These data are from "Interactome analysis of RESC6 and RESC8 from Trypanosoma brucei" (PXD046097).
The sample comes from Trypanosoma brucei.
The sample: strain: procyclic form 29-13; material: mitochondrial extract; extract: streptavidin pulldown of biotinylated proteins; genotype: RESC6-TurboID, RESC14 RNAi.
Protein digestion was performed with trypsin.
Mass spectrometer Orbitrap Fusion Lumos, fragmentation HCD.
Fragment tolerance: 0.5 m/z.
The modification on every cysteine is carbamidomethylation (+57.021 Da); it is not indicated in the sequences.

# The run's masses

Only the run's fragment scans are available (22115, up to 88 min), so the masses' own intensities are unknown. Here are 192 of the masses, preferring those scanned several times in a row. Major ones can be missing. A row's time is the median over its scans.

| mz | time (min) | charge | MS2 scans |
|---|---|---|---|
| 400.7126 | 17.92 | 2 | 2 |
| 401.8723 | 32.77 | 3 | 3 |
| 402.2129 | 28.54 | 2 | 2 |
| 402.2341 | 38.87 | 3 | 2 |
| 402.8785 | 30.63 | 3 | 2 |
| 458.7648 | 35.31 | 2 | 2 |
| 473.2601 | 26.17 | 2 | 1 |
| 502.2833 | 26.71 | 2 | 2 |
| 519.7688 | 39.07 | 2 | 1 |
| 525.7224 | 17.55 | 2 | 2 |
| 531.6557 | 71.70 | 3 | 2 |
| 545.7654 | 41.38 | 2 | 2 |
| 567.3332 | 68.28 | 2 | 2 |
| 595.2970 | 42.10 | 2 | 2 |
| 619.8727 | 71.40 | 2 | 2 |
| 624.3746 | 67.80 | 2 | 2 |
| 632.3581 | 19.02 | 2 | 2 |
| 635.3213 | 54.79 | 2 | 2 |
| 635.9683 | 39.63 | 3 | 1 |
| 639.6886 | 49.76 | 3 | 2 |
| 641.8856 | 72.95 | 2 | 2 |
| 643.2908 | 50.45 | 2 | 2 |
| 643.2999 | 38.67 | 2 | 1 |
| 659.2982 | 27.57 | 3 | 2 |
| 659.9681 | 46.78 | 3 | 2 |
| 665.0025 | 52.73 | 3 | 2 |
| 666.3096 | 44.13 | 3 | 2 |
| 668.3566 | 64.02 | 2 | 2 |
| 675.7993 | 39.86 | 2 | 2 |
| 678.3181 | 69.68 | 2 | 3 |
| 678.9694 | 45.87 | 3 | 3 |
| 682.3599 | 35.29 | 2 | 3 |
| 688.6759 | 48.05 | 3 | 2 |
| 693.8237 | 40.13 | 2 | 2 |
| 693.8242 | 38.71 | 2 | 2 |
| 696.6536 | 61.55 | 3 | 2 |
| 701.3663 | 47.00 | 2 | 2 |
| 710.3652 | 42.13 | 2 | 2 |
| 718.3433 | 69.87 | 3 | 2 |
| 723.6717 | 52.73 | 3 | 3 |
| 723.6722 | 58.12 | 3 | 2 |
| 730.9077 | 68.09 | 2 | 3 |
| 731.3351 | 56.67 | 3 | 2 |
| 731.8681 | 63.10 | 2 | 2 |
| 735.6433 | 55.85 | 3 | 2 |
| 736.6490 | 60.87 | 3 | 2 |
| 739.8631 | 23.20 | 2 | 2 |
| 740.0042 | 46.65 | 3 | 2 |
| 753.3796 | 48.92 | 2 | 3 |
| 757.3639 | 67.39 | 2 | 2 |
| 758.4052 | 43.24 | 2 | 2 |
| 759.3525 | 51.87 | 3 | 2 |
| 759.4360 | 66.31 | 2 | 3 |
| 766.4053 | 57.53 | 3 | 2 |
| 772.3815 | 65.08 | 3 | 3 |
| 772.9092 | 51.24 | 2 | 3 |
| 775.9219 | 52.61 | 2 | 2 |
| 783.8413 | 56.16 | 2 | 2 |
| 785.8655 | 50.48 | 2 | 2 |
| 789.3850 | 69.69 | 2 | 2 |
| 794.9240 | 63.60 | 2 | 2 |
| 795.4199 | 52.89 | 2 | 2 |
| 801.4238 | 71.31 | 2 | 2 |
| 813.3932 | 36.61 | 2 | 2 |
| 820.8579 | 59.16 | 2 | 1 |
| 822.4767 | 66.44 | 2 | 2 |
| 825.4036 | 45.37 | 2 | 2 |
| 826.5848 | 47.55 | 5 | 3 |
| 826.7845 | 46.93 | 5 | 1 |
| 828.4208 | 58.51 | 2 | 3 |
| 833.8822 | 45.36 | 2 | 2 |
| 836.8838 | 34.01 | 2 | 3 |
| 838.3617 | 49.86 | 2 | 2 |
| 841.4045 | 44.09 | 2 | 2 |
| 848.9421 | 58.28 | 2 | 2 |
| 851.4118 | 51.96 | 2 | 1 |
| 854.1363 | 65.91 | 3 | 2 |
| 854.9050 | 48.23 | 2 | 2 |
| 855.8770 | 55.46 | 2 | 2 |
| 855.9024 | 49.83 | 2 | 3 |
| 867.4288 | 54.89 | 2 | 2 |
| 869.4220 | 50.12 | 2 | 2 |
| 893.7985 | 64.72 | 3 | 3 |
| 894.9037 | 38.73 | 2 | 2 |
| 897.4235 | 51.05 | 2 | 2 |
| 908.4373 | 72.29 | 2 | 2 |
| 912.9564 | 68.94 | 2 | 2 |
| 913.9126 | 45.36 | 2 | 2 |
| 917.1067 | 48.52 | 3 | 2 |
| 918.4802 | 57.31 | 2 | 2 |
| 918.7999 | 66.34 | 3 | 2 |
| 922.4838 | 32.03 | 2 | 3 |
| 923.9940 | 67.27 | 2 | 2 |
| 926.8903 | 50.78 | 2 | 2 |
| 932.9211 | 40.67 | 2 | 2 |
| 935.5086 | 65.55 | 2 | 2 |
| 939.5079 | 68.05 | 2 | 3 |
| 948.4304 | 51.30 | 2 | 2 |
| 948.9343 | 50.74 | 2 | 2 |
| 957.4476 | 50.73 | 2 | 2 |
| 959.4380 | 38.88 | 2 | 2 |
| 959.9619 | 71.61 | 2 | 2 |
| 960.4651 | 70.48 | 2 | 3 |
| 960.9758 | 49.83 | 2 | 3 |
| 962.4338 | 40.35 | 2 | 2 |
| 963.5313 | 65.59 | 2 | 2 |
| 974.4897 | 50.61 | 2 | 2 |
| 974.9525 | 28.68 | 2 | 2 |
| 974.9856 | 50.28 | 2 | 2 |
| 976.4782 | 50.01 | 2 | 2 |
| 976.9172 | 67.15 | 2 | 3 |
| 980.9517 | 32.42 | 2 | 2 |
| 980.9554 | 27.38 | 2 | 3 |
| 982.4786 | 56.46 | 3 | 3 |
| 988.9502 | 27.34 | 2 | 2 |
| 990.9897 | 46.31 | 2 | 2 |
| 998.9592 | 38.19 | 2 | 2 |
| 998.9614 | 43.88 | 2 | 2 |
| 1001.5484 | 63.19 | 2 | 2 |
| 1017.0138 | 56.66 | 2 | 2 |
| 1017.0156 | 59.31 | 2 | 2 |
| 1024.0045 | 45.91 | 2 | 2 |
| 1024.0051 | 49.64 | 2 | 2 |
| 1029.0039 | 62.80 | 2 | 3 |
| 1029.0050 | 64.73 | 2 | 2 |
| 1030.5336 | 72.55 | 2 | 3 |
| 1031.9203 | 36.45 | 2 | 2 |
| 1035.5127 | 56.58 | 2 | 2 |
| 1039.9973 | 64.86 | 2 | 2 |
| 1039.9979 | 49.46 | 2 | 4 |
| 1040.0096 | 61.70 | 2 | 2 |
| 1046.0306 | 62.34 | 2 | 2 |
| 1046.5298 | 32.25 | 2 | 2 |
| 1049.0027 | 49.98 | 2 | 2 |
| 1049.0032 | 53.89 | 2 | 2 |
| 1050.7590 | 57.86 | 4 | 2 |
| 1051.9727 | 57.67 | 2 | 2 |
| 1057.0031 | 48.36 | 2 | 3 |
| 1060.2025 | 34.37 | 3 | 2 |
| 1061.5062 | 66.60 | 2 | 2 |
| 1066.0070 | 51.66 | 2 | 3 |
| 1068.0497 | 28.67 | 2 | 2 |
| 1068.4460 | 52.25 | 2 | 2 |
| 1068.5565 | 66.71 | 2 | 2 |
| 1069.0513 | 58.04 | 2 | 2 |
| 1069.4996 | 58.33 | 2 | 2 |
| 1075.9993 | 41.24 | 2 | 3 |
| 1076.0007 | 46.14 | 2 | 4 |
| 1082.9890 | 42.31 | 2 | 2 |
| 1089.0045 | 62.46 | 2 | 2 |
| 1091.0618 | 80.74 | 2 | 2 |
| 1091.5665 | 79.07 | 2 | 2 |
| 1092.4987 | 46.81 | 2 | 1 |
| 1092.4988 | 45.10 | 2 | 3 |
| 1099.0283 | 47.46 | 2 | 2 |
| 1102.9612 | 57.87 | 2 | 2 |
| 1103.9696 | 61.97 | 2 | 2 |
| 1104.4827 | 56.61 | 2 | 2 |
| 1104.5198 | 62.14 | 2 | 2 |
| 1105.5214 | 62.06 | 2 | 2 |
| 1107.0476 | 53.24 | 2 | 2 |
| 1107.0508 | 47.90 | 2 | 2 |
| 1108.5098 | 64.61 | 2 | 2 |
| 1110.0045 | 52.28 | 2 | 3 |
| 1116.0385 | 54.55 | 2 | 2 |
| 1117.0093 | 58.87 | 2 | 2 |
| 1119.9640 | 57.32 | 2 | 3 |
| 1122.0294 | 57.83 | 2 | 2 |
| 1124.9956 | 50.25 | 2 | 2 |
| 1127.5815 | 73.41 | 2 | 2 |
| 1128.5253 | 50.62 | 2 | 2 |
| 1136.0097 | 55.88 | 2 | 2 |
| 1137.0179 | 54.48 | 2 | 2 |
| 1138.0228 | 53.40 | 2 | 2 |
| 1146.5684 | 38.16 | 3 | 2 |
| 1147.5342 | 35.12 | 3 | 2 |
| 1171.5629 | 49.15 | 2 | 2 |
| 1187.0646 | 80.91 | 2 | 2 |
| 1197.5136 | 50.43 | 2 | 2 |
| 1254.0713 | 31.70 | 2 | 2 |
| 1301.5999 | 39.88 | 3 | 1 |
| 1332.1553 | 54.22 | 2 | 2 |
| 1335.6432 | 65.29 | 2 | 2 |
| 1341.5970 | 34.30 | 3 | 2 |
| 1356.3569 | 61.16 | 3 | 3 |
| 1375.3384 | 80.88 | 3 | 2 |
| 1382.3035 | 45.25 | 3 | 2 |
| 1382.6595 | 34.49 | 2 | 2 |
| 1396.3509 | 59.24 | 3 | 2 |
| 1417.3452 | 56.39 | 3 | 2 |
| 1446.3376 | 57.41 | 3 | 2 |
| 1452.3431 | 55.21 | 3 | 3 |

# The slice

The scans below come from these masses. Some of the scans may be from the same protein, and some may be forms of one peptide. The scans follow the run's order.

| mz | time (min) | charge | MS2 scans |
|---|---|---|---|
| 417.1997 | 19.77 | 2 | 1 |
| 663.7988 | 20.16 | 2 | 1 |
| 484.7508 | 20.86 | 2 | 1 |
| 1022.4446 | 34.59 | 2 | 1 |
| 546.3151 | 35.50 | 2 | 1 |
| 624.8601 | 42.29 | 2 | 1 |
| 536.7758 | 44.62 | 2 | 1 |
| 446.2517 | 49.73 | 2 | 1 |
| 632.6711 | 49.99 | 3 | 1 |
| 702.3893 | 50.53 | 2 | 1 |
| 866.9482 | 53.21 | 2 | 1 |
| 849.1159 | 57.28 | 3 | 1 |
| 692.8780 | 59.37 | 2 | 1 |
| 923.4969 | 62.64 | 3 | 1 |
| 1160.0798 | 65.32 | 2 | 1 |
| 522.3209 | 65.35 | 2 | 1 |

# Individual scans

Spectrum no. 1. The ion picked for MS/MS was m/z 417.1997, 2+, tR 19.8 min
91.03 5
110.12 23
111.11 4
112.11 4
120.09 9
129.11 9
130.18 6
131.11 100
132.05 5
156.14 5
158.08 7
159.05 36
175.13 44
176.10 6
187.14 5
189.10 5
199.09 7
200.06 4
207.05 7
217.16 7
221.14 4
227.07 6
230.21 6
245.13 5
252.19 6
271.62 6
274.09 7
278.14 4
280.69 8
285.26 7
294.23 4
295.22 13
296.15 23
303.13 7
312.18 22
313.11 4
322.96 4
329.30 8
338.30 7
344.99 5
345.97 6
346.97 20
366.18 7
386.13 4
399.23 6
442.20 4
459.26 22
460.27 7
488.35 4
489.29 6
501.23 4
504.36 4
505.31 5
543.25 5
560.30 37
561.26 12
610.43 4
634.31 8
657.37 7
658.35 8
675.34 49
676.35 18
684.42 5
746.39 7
Assignments:
175.13,y1 +R
312.18,y2 +H
459.26,y3 +F
560.30,y4 +T
280.69,y4^2+
675.34,y5 +D
746.39,y6 +A
159.05,b2 +SA
274.09,b3 +D
158.08,y1-17
295.22,y2-17
442.20,y3-17
543.25,y4-17
657.37,y5-18
658.35,y5-17
131.11,a2
110.12,immonium H
120.09,immonium F
460.27,y3 M+1
561.26,y4 M+1
676.35,y5 M+1
Candidate: SADTFHR, 99%
Source protein: Uncharacterized protein (Tb09.160.0470, Q38FZ3)

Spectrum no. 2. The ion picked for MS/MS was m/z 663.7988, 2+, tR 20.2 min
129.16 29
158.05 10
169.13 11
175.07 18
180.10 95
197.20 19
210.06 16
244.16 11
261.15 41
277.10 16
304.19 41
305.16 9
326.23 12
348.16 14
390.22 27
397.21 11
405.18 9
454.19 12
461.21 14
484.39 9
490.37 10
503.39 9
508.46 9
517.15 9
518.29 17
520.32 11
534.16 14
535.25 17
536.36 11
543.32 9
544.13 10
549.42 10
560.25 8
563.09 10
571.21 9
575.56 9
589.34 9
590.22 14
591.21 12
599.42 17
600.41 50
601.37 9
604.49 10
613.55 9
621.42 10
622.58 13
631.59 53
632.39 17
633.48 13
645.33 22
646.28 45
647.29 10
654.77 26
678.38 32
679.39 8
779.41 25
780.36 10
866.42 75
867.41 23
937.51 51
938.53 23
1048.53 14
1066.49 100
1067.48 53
Assignments:
175.07,y1 +R
304.19,y2 +E
678.38,y6
779.41,y7 +T
866.42,y8 +S
937.51,y9 +A
1066.49,y10 +E
261.15,b2 +LM[Oxidation]
390.22,b3 +E
461.21,b4 +A
1048.53,y10-18
520.32,y4 or a5
654.77,p-18^2+
679.39,y6 M+1
780.36,y7 M+1
867.41,y8 M+1
938.53,y9 M+1
1067.48,y10 M+1
Candidate: LM[Oxidation]EASTGTTDER, 99%
Source protein: Uncharacterized protein (Tb09.160.0470, Q38FZ3)

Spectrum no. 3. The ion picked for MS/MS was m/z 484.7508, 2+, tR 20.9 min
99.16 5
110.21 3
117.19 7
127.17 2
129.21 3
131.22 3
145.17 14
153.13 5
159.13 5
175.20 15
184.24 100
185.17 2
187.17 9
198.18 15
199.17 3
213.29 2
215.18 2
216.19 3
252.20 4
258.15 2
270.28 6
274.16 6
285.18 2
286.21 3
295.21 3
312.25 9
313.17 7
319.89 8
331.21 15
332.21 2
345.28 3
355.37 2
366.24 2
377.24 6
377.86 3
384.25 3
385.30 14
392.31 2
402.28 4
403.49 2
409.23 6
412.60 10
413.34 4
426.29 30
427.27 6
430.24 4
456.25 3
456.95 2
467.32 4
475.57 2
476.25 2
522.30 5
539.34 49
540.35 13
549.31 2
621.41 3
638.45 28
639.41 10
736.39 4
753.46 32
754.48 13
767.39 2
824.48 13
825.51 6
Assignments:
175.20,y1 +R
312.25,y2 +H
426.29,y3 +N
539.34,y4 +I
270.28,y4^2+
638.45,y5 +V
319.89,y5^2+
753.46,y6 +D
377.24,y6^2+
824.48,y7 +A
145.17,b2 +GS
216.19,b3 +A
331.21,b4 +D
430.24,b5 +V
295.21,y2-17
409.23,y3-17
522.30,y4-17
621.41,y5-17
736.39,y6-17
198.18,b3-18
117.19,a2
402.28,a5
110.21,immonium H
427.27,y3 M+1
540.35,y4 M+1
754.48,y6 M+1
825.51,y7 M+1
Candidate: GSADVINHR, 99%
Source protein: Uncharacterized protein (Tb09.160.0470, Q38FZ3)

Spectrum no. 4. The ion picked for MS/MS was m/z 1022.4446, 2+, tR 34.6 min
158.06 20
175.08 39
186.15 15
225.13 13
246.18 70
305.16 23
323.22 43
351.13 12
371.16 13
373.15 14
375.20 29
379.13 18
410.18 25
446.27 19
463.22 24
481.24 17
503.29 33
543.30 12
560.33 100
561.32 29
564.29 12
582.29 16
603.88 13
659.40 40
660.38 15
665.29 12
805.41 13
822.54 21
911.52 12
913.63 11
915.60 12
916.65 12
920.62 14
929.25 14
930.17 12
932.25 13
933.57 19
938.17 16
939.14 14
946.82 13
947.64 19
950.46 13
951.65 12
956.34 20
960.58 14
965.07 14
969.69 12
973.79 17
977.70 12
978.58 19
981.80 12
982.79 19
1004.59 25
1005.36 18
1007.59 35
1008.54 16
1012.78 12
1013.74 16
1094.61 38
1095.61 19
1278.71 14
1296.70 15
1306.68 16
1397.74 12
Assignments: none
Candidate: unidentified

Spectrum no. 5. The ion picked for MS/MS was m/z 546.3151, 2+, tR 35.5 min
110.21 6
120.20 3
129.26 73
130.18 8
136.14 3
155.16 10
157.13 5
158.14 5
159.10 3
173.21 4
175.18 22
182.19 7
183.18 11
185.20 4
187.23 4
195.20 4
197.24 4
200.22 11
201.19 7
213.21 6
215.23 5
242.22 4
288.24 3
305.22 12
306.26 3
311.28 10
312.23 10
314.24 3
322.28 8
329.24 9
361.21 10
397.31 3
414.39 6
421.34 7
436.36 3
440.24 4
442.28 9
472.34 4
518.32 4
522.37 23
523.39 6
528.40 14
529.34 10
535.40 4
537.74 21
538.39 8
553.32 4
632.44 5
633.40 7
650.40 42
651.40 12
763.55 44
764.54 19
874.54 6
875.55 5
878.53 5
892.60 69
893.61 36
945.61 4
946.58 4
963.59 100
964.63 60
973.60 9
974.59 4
Assignments:
175.18,y1 +R
322.28,y2 +F
421.34,y3 +V
522.37,y4 +T
650.40,y5 +Q
763.55,y6 +L
892.60,y7 +E
963.59,y8 +A
200.22,b2 +KA
329.24,b3 +E
442.28,b4 +L
157.13,y1-18
305.22,y2-17
632.44,y5-18
633.40,y5-17
874.54,y7-18
945.61,y8-18
946.58,y8-17
182.19,b2-18
183.18,b2-17
311.28,b3-18
553.32,b5-17
120.20,immonium F
523.39,y4 M+1
651.40,y5 M+1
764.54,y6 M+1
893.61,y7 M+1
964.63,y8 M+1
Candidate: KAELQTVFR, 99%
Source protein: Uncharacterized protein (Tb09.160.0470, Q38FZ3)

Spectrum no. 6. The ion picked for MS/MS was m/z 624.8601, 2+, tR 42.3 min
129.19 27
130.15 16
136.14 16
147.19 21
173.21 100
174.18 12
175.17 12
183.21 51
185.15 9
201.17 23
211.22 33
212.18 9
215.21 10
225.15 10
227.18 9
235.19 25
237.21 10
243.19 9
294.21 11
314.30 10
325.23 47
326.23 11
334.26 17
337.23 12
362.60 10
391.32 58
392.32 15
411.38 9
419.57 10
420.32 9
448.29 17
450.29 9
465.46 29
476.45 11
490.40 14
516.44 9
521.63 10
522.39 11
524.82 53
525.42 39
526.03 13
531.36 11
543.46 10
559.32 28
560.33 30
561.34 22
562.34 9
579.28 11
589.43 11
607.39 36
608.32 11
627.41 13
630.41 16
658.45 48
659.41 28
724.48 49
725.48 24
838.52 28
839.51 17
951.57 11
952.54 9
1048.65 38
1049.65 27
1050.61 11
Assignments:
147.19,y1 +K
294.21,y2 +F
391.32,y3 +P
490.40,y4 +V
627.41,y5 +H
314.30,y5^2+
724.48,y6 +P
838.52,y7 +N
951.57,y8 +L
476.45,y8^2+
1048.65,y9 +P
524.82,y9^2+
201.17,b2 +TV
411.38,b4 +PL
525.42,b5 +N
129.19,y1-18
183.21,b2-18
173.21,a2
392.32,y3 M+1
725.48,y6 M+1
839.51,y7 M+1
1049.65,y9 M+1
Candidate: TVPLNPHVPFK, 99%
Source protein: pyruvate dehydrogenase (acetyl-transferring) (Tb10.389.0890, Q388X3)

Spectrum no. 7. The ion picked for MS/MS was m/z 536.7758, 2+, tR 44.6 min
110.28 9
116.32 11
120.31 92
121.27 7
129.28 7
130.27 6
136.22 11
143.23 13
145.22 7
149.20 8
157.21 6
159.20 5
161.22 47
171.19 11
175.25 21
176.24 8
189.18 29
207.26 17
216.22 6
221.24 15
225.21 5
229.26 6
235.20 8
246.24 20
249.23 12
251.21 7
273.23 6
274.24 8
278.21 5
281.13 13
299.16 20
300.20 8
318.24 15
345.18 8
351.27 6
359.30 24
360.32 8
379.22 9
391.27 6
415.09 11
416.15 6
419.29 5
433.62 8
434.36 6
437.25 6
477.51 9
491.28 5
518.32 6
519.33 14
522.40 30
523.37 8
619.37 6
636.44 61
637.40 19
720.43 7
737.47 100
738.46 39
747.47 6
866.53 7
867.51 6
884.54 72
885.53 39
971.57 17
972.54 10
Assignments:
175.25,y1 +R
246.24,y2 +A
359.30,y3 +L
522.40,y4 +Y
636.44,y5 +N
737.47,y6 +T
884.54,y7 +F
971.57,y8 +S
189.18,b2 +TS
437.25,b4 +FT
157.21,y1-18
229.26,y2-17
619.37,y5-17
720.43,y6-17
866.53,y7-18
477.51,y8-18^2+
171.19,b2-18
318.24,b3-18
419.29,b4-18
161.22,a2
120.31,immonium F
136.22,immonium Y
360.32,y3 M+1
523.37,y4 M+1
637.40,y5 M+1
738.46,y6 M+1
885.53,y7 M+1
972.54,y8 M+1
Candidate: TSFTNYLAR, 99%
Source protein: Uncharacterized protein (Tb09.160.0470, Q38FZ3)

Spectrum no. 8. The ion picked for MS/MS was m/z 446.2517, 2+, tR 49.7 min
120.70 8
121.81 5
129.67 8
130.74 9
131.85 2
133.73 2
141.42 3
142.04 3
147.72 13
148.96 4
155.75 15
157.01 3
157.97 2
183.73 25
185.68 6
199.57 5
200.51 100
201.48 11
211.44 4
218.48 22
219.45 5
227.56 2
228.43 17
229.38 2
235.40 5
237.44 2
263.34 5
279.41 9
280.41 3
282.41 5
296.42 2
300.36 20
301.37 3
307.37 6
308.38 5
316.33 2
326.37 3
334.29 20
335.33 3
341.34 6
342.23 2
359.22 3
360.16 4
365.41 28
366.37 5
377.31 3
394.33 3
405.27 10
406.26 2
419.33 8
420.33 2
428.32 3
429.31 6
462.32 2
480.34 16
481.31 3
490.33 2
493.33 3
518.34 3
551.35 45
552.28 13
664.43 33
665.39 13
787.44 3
Assignments:
365.41,y3 +FAK
480.34,y4 +D
551.35,y5 +A
664.43,y6 +I
228.43,b2 +NL
341.34,b3 +I
462.32,y4-18
394.33,b4-18
366.37,y3 M+1
481.31,y4 M+1
552.28,y5 M+1
665.39,y6 M+1
Candidate: NLIADFAK, 98%
Source protein: Chaperone protein DNAJ, putative (Tb09.211.0330, Q38EC6)

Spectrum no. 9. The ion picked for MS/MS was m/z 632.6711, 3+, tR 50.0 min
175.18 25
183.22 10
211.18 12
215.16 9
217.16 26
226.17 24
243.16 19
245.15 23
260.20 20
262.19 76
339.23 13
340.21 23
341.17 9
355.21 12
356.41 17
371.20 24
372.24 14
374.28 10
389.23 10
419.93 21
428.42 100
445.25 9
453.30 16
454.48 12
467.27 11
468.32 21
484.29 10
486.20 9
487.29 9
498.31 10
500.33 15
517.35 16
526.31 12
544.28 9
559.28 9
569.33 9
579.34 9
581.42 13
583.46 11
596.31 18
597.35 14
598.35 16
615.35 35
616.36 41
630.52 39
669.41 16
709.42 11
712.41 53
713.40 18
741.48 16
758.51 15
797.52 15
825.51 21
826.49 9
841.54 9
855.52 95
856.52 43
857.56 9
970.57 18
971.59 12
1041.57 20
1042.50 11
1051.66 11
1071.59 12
Assignments:
260.20,y2 +LK
389.23,y3 +E
517.35,y4 +Q
630.52,y5 +L
758.51,y6 +Q
855.52,y7 +P
428.42,y7^2+
970.57,y8 +D
1071.59,y9 +T
245.15,b2 +DE
583.46,b5 +KPL
712.41,b6 +E
825.51,b7 +L
1041.57,b9 +TD
500.33,y4-17
741.48,y6-17
355.21,b3-18
453.30,b4-17
217.16,a2
797.52,a7
713.40,b6 M+1
856.52,y7 M+1
971.59,y8 M+1
1042.50,b9 M+1
Candidate: DEKPLELTDPQLQELK, 99%
Source protein: Chaperone protein DNAJ, putative (Tb09.211.0330, Q38EC6)

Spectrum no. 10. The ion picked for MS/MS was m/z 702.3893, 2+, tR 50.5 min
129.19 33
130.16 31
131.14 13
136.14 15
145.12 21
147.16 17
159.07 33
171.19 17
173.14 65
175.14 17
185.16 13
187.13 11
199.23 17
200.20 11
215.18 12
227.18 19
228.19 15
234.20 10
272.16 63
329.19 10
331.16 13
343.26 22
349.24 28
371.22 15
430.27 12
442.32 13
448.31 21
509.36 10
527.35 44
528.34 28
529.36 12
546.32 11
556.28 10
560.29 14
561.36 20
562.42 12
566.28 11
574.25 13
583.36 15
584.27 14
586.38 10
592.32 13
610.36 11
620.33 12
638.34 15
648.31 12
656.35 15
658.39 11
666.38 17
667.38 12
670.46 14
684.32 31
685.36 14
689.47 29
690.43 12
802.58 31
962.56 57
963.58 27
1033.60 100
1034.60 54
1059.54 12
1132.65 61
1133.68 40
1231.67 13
Assignments:
175.14,y1 +R
349.24,y3 +SS
448.31,y4 +V
561.36,y5 +L
689.47,y6 +Q
802.58,y7 +L
962.56,y8 +C
1033.60,y9 +A
1132.65,y10 +V
1231.67,y11 +V
173.14,b2 +TA
272.16,b3 +V
371.22,b4 +V
442.32,b5 +A
430.27,y4-18
145.12,a2
343.26,a4
690.43,y6 M+1
963.58,y8 M+1
1034.60,y9 M+1
1133.68,y10 M+1
Candidate: TAVVACLQLVSSR, 99%
Source protein: Uncharacterized protein (Tb09.160.0470, Q38FZ3)

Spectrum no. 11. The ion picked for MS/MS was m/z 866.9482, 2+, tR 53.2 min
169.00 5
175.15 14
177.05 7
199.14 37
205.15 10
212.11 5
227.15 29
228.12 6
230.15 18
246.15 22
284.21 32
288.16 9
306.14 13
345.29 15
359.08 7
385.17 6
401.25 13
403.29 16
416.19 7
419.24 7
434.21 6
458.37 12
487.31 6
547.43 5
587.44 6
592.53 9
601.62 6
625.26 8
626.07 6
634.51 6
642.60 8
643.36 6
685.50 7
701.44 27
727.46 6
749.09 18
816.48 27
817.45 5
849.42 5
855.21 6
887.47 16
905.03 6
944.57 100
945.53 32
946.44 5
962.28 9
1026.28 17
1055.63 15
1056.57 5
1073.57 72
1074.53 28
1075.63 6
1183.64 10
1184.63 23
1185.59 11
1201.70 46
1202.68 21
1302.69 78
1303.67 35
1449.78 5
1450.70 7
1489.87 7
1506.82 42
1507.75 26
Assignments:
175.15,y1 +R
246.15,y2 +A
345.29,y3 +V
458.37,y4 +L
587.44,y5 +E
701.44,y6 +N
816.48,y7 +D
887.47,y8 +A
944.57,y9 +G
1073.57,y10 +E
1201.70,y11 +Q
601.62,y11^2+
1302.69,y12 +T
1449.78,y13 +F
1506.82,y14 +G
227.15,b2 +LL
284.21,b3 +G
1055.63,y10-18
1183.64,y11-18
1184.63,y11-17
592.53,y11-18^2+
1489.87,y14-17
199.14,a2
403.29,a4
817.45,y7 M+1
945.53,y9 M+1
1074.53,y10 M+1
1185.59,y11-17 M+1
1202.68,y11 M+1
1303.67,y12 M+1
1507.75,y14 M+1
Candidate: LLGFTQEGADNELVAR, 99%
Source protein: Uncharacterized protein (Tb09.160.0470, Q38FZ3)

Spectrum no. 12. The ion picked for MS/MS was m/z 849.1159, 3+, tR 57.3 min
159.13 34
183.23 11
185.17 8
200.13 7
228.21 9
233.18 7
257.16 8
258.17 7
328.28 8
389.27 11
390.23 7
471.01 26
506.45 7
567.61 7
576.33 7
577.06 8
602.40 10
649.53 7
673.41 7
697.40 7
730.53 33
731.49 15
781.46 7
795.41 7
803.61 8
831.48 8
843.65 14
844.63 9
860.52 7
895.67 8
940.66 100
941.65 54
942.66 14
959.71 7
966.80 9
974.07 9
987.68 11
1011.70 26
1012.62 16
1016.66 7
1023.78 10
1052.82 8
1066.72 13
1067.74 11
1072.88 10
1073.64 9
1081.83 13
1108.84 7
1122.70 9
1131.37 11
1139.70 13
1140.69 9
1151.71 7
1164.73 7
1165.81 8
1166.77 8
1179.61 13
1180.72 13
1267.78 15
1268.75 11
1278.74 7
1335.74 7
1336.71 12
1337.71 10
Assignments:
602.40,y5
673.41,y6 +A
730.53,y7 +G
940.66,y9 +PL
471.01,y9^2+
1011.70,y10 +A
506.45,y10^2+
1139.70,y11 +Q
1267.78,y13 +GA
228.21,b2 +VK
781.46,b6
895.67,b8 +GG
1066.72,b10 +NG
1179.61,b11 +I
1278.74,b12 +V
1335.74,b13 +G
803.61,b16^2+ +AQA
1122.70,y11-17
159.13,immonium W
731.49,y7 M+1
941.65,y9 M+1
1012.62,y10 M+1
1067.74,b10 M+1
1140.69,y11 M+1
1268.75,y13 M+1
Candidate: VKENFYGGNGIVGAQAPLGAGLAWR, 99%
Source protein: pyruvate dehydrogenase (acetyl-transferring) (Tb10.389.0890, Q388X3)

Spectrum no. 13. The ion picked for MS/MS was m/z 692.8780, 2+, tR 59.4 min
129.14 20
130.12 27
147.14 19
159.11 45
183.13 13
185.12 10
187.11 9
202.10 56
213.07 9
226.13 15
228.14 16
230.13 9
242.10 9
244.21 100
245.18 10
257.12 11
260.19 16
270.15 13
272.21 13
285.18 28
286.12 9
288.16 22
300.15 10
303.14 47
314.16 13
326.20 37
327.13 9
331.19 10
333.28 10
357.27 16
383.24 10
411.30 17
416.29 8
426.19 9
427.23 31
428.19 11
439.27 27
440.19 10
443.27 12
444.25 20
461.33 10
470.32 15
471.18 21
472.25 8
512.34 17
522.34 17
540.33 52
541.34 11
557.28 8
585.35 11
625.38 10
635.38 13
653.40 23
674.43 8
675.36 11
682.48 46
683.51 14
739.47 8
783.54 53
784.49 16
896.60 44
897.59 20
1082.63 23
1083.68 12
Assignments:
147.14,y1 +K
244.21,y2 +P
357.27,y3 +I
470.32,y4 +L
682.48,y6 +PD
783.54,y7 +T
896.60,y8 +L
1082.63,y9 +W
202.10,b2 +SN
303.14,b3 +T
129.14,y1-18
130.12,y1-17
226.13,y2-18
185.12,b2-17
285.18,b3-18
471.18,b4-18
461.33,a4
675.36,a6
585.35,y5 or b5-17
159.11,immonium W
683.51,y6 M+1
784.49,y7 M+1
897.59,y8 M+1
1083.68,y9 M+1
Candidate: SNTWLTPDLIPK, 99%
Source protein: Small ribosomal subunit protein uS5 C-terminal domain-containing protein (Tb10.70.0530, Q38AX6)

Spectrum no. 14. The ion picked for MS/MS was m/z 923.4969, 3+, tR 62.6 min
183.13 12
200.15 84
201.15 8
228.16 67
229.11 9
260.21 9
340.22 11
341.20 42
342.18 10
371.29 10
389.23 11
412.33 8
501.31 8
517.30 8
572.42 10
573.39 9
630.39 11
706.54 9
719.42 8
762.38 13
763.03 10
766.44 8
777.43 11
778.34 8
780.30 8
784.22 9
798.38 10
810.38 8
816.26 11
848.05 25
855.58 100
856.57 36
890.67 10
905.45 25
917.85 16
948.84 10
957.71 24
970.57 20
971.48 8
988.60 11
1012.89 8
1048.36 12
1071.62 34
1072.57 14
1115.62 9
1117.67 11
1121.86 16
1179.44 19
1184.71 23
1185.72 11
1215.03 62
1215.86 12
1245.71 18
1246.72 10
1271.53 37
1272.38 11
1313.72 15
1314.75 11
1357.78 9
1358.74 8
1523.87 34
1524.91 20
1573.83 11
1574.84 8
Compared with scan 9, this peptide measures about 872.48 Da heavier. Recurring here: scan 9's y2, y3, y4, y5, y7, y8 and y9.
Assignments:
260.21,y2 +LK
389.23,y3 +E
517.30,y4 +Q
630.39,y5 +L
855.58,y7 +PQ
970.57,y8 +D
1071.62,y9 +T
1184.71,y10 +L
1313.72,y11 +E
1523.87,y13 +PL
762.38,y13^2+
1012.89,y17^2+
1048.36,y18^2+ +A
1121.86,y19^2+ +F
1179.44,y20^2+ +D
1215.03,y21^2+ +A
810.38,y21^3+
1271.53,y22^2+ +I
848.05,y22^3+
228.16,b2 +NL
341.20,b3 +I
412.33,b4 +A
988.60,b9
1245.71,b11 +EK
957.71,b17^2+
371.29,y3-18
719.42,b13-18^2+
200.15,a2
948.84,y16^2+ or b17-18^2+
1117.67,b10 or b20-18^2+
917.85,p-18^3+
856.57,y7 M+1
1072.57,y9 M+1
1185.72,y10 M+1
1246.72,b11 M+1
1314.75,y11 M+1
1524.91,y13 M+1
Candidate: NLIADFAKDEKPLELTDPQLQELK, 99%
Source protein: Chaperone protein DNAJ, putative (Tb09.211.0330, Q38EC6)

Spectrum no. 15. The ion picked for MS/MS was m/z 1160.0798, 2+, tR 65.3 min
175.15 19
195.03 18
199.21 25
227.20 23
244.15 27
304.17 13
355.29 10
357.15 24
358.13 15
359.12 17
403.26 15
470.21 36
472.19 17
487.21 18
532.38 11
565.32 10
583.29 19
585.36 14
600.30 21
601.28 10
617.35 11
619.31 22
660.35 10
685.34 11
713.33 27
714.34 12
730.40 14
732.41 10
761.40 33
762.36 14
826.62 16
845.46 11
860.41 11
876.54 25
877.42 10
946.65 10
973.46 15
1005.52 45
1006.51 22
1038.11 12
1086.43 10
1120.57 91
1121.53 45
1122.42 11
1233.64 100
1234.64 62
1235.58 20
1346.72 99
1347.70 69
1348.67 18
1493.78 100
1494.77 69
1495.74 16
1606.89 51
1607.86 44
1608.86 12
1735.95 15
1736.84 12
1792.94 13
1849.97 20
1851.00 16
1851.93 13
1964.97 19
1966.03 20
Assignments:
175.15,y1 +R
304.17,y2 +E
403.26,y3 +V
532.38,y4 +E
660.35,y5 +Q
761.40,y6 +T
876.54,y7 +D
1005.52,y8 +E
1120.57,y9 +D
1233.64,y10 +L
617.35,y10^2+
1346.72,y11 +L
1493.78,y12 +F
1606.89,y13 +L
1735.95,y14 +E
1792.94,y15 +G
1849.97,y16 +G
1964.97,y17 +D
227.20,b2 +IL
355.29,b3 +Q
470.21,b4 +D
713.33,b7 +GGE
826.62,b8 +L
973.46,b9 +F
1038.11,y18-18^2+
199.21,a2
685.34,a7
714.34,b7 M+1
762.36,y6 M+1
877.42,y7 M+1
1006.51,y8 M+1
1121.53,y9 M+1
1234.64,y10 M+1
1347.70,y11 M+1
1494.77,y12 M+1
1607.86,y13 M+1
1736.84,y14 M+1
1851.00,y16 M+1
1966.03,y17 M+1
Candidate: ILQDGGELFLLDEDTQEVER, 99%
Source protein: Uncharacterized protein (Tb09.160.0470, Q38FZ3)

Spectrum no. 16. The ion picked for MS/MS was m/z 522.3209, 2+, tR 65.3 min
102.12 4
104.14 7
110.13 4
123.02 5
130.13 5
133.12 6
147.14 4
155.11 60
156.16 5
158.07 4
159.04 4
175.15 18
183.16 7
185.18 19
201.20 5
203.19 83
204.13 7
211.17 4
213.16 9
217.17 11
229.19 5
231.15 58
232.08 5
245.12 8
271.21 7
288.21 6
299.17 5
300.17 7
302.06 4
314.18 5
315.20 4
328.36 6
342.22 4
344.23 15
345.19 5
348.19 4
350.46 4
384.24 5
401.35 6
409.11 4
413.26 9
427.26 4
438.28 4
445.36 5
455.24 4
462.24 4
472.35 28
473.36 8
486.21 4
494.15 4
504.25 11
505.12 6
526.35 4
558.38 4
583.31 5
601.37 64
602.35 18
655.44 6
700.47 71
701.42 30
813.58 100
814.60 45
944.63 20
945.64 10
Assignments:
175.15,y1 +R
288.21,y2 +L
401.35,y3 +L
472.35,y4 +A
601.37,y5 +E
700.47,y6 +V
813.58,y7 +L
944.63,y8 +M
231.15,b2 +VM
344.23,b3 +L
158.07,y1-17
271.21,y2-17
384.24,y3-17
583.31,y5-18
213.16,b2-18
203.19,a2
104.14,immonium M
473.36,y4 M+1
602.35,y5 M+1
701.42,y6 M+1
814.60,y7 M+1
945.64,y8 M+1
Candidate: VMLVEALLR, 99%
Source protein: Uncharacterized protein (Tb09.160.0470, Q38FZ3)

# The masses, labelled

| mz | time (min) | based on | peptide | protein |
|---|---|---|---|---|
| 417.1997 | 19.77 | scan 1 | SADTFHR | Uncharacterized protein (Q38FZ3) |
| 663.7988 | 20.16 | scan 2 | LM[Oxidation]EASTGTTDER | Uncharacterized protein (Q38FZ3) |
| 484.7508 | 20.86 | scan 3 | GSADVINHR | Uncharacterized protein (Q38FZ3) |
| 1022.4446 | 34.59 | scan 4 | unknown | - |
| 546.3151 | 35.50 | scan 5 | KAELQTVFR | Uncharacterized protein (Q38FZ3) |
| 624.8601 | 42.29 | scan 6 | TVPLNPHVPFK | pyruvate dehydrogenase (acetyl-transferring) (Q388X3) |
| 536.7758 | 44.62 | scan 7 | TSFTNYLAR | Uncharacterized protein (Q38FZ3) |
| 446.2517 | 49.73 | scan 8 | NLIADFAK | Chaperone protein DNAJ, putative (Q38EC6) |
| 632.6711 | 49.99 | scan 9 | DEKPLELTDPQLQELK | Chaperone protein DNAJ, putative (Q38EC6) |
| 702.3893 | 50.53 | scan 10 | TAVVACLQLVSSR | Uncharacterized protein (Q38FZ3) |
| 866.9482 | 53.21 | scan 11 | LLGFTQEGADNELVAR | Uncharacterized protein (Q38FZ3) |
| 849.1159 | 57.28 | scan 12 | VKENFYGGNGIVGAQAPLGAGLAWR | pyruvate dehydrogenase (acetyl-transferring) (Q388X3) |
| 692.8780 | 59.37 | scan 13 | SNTWLTPDLIPK | Small ribosomal subunit protein uS5 C-terminal domain-containing protein (Q38AX6) |
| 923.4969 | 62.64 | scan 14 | NLIADFAKDEKPLELTDPQLQELK | Chaperone protein DNAJ, putative (Q38EC6) |
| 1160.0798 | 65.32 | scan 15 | ILQDGGELFLLDEDTQEVER | Uncharacterized protein (Q38FZ3) |
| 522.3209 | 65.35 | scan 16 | VMLVEALLR | Uncharacterized protein (Q38FZ3) |

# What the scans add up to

- Scans 1, 2, 3, 5, 7, 10, 11, 15 and 16: 9 peptides of Uncharacterized protein (Tb09.160.0470, Q38FZ3). These scans cover residues 128-139, 149-157, 172-187, 290-296, 449-461, 493-501, 584-592, 596-615 and 671-679 of its 734 residues.
- Scans 6 and 12: 2 peptides of pyruvate dehydrogenase (acetyl-transferring) (Tb10.389.0890, Q388X3). These scans cover residues 14-24 and 144-168 of its 378 residues.
- Scans 8, 9 and 14: 3 peptides of Chaperone protein DNAJ, putative (Tb09.211.0330, Q38EC6). These scans cover residues 302-325 of its 334 residues.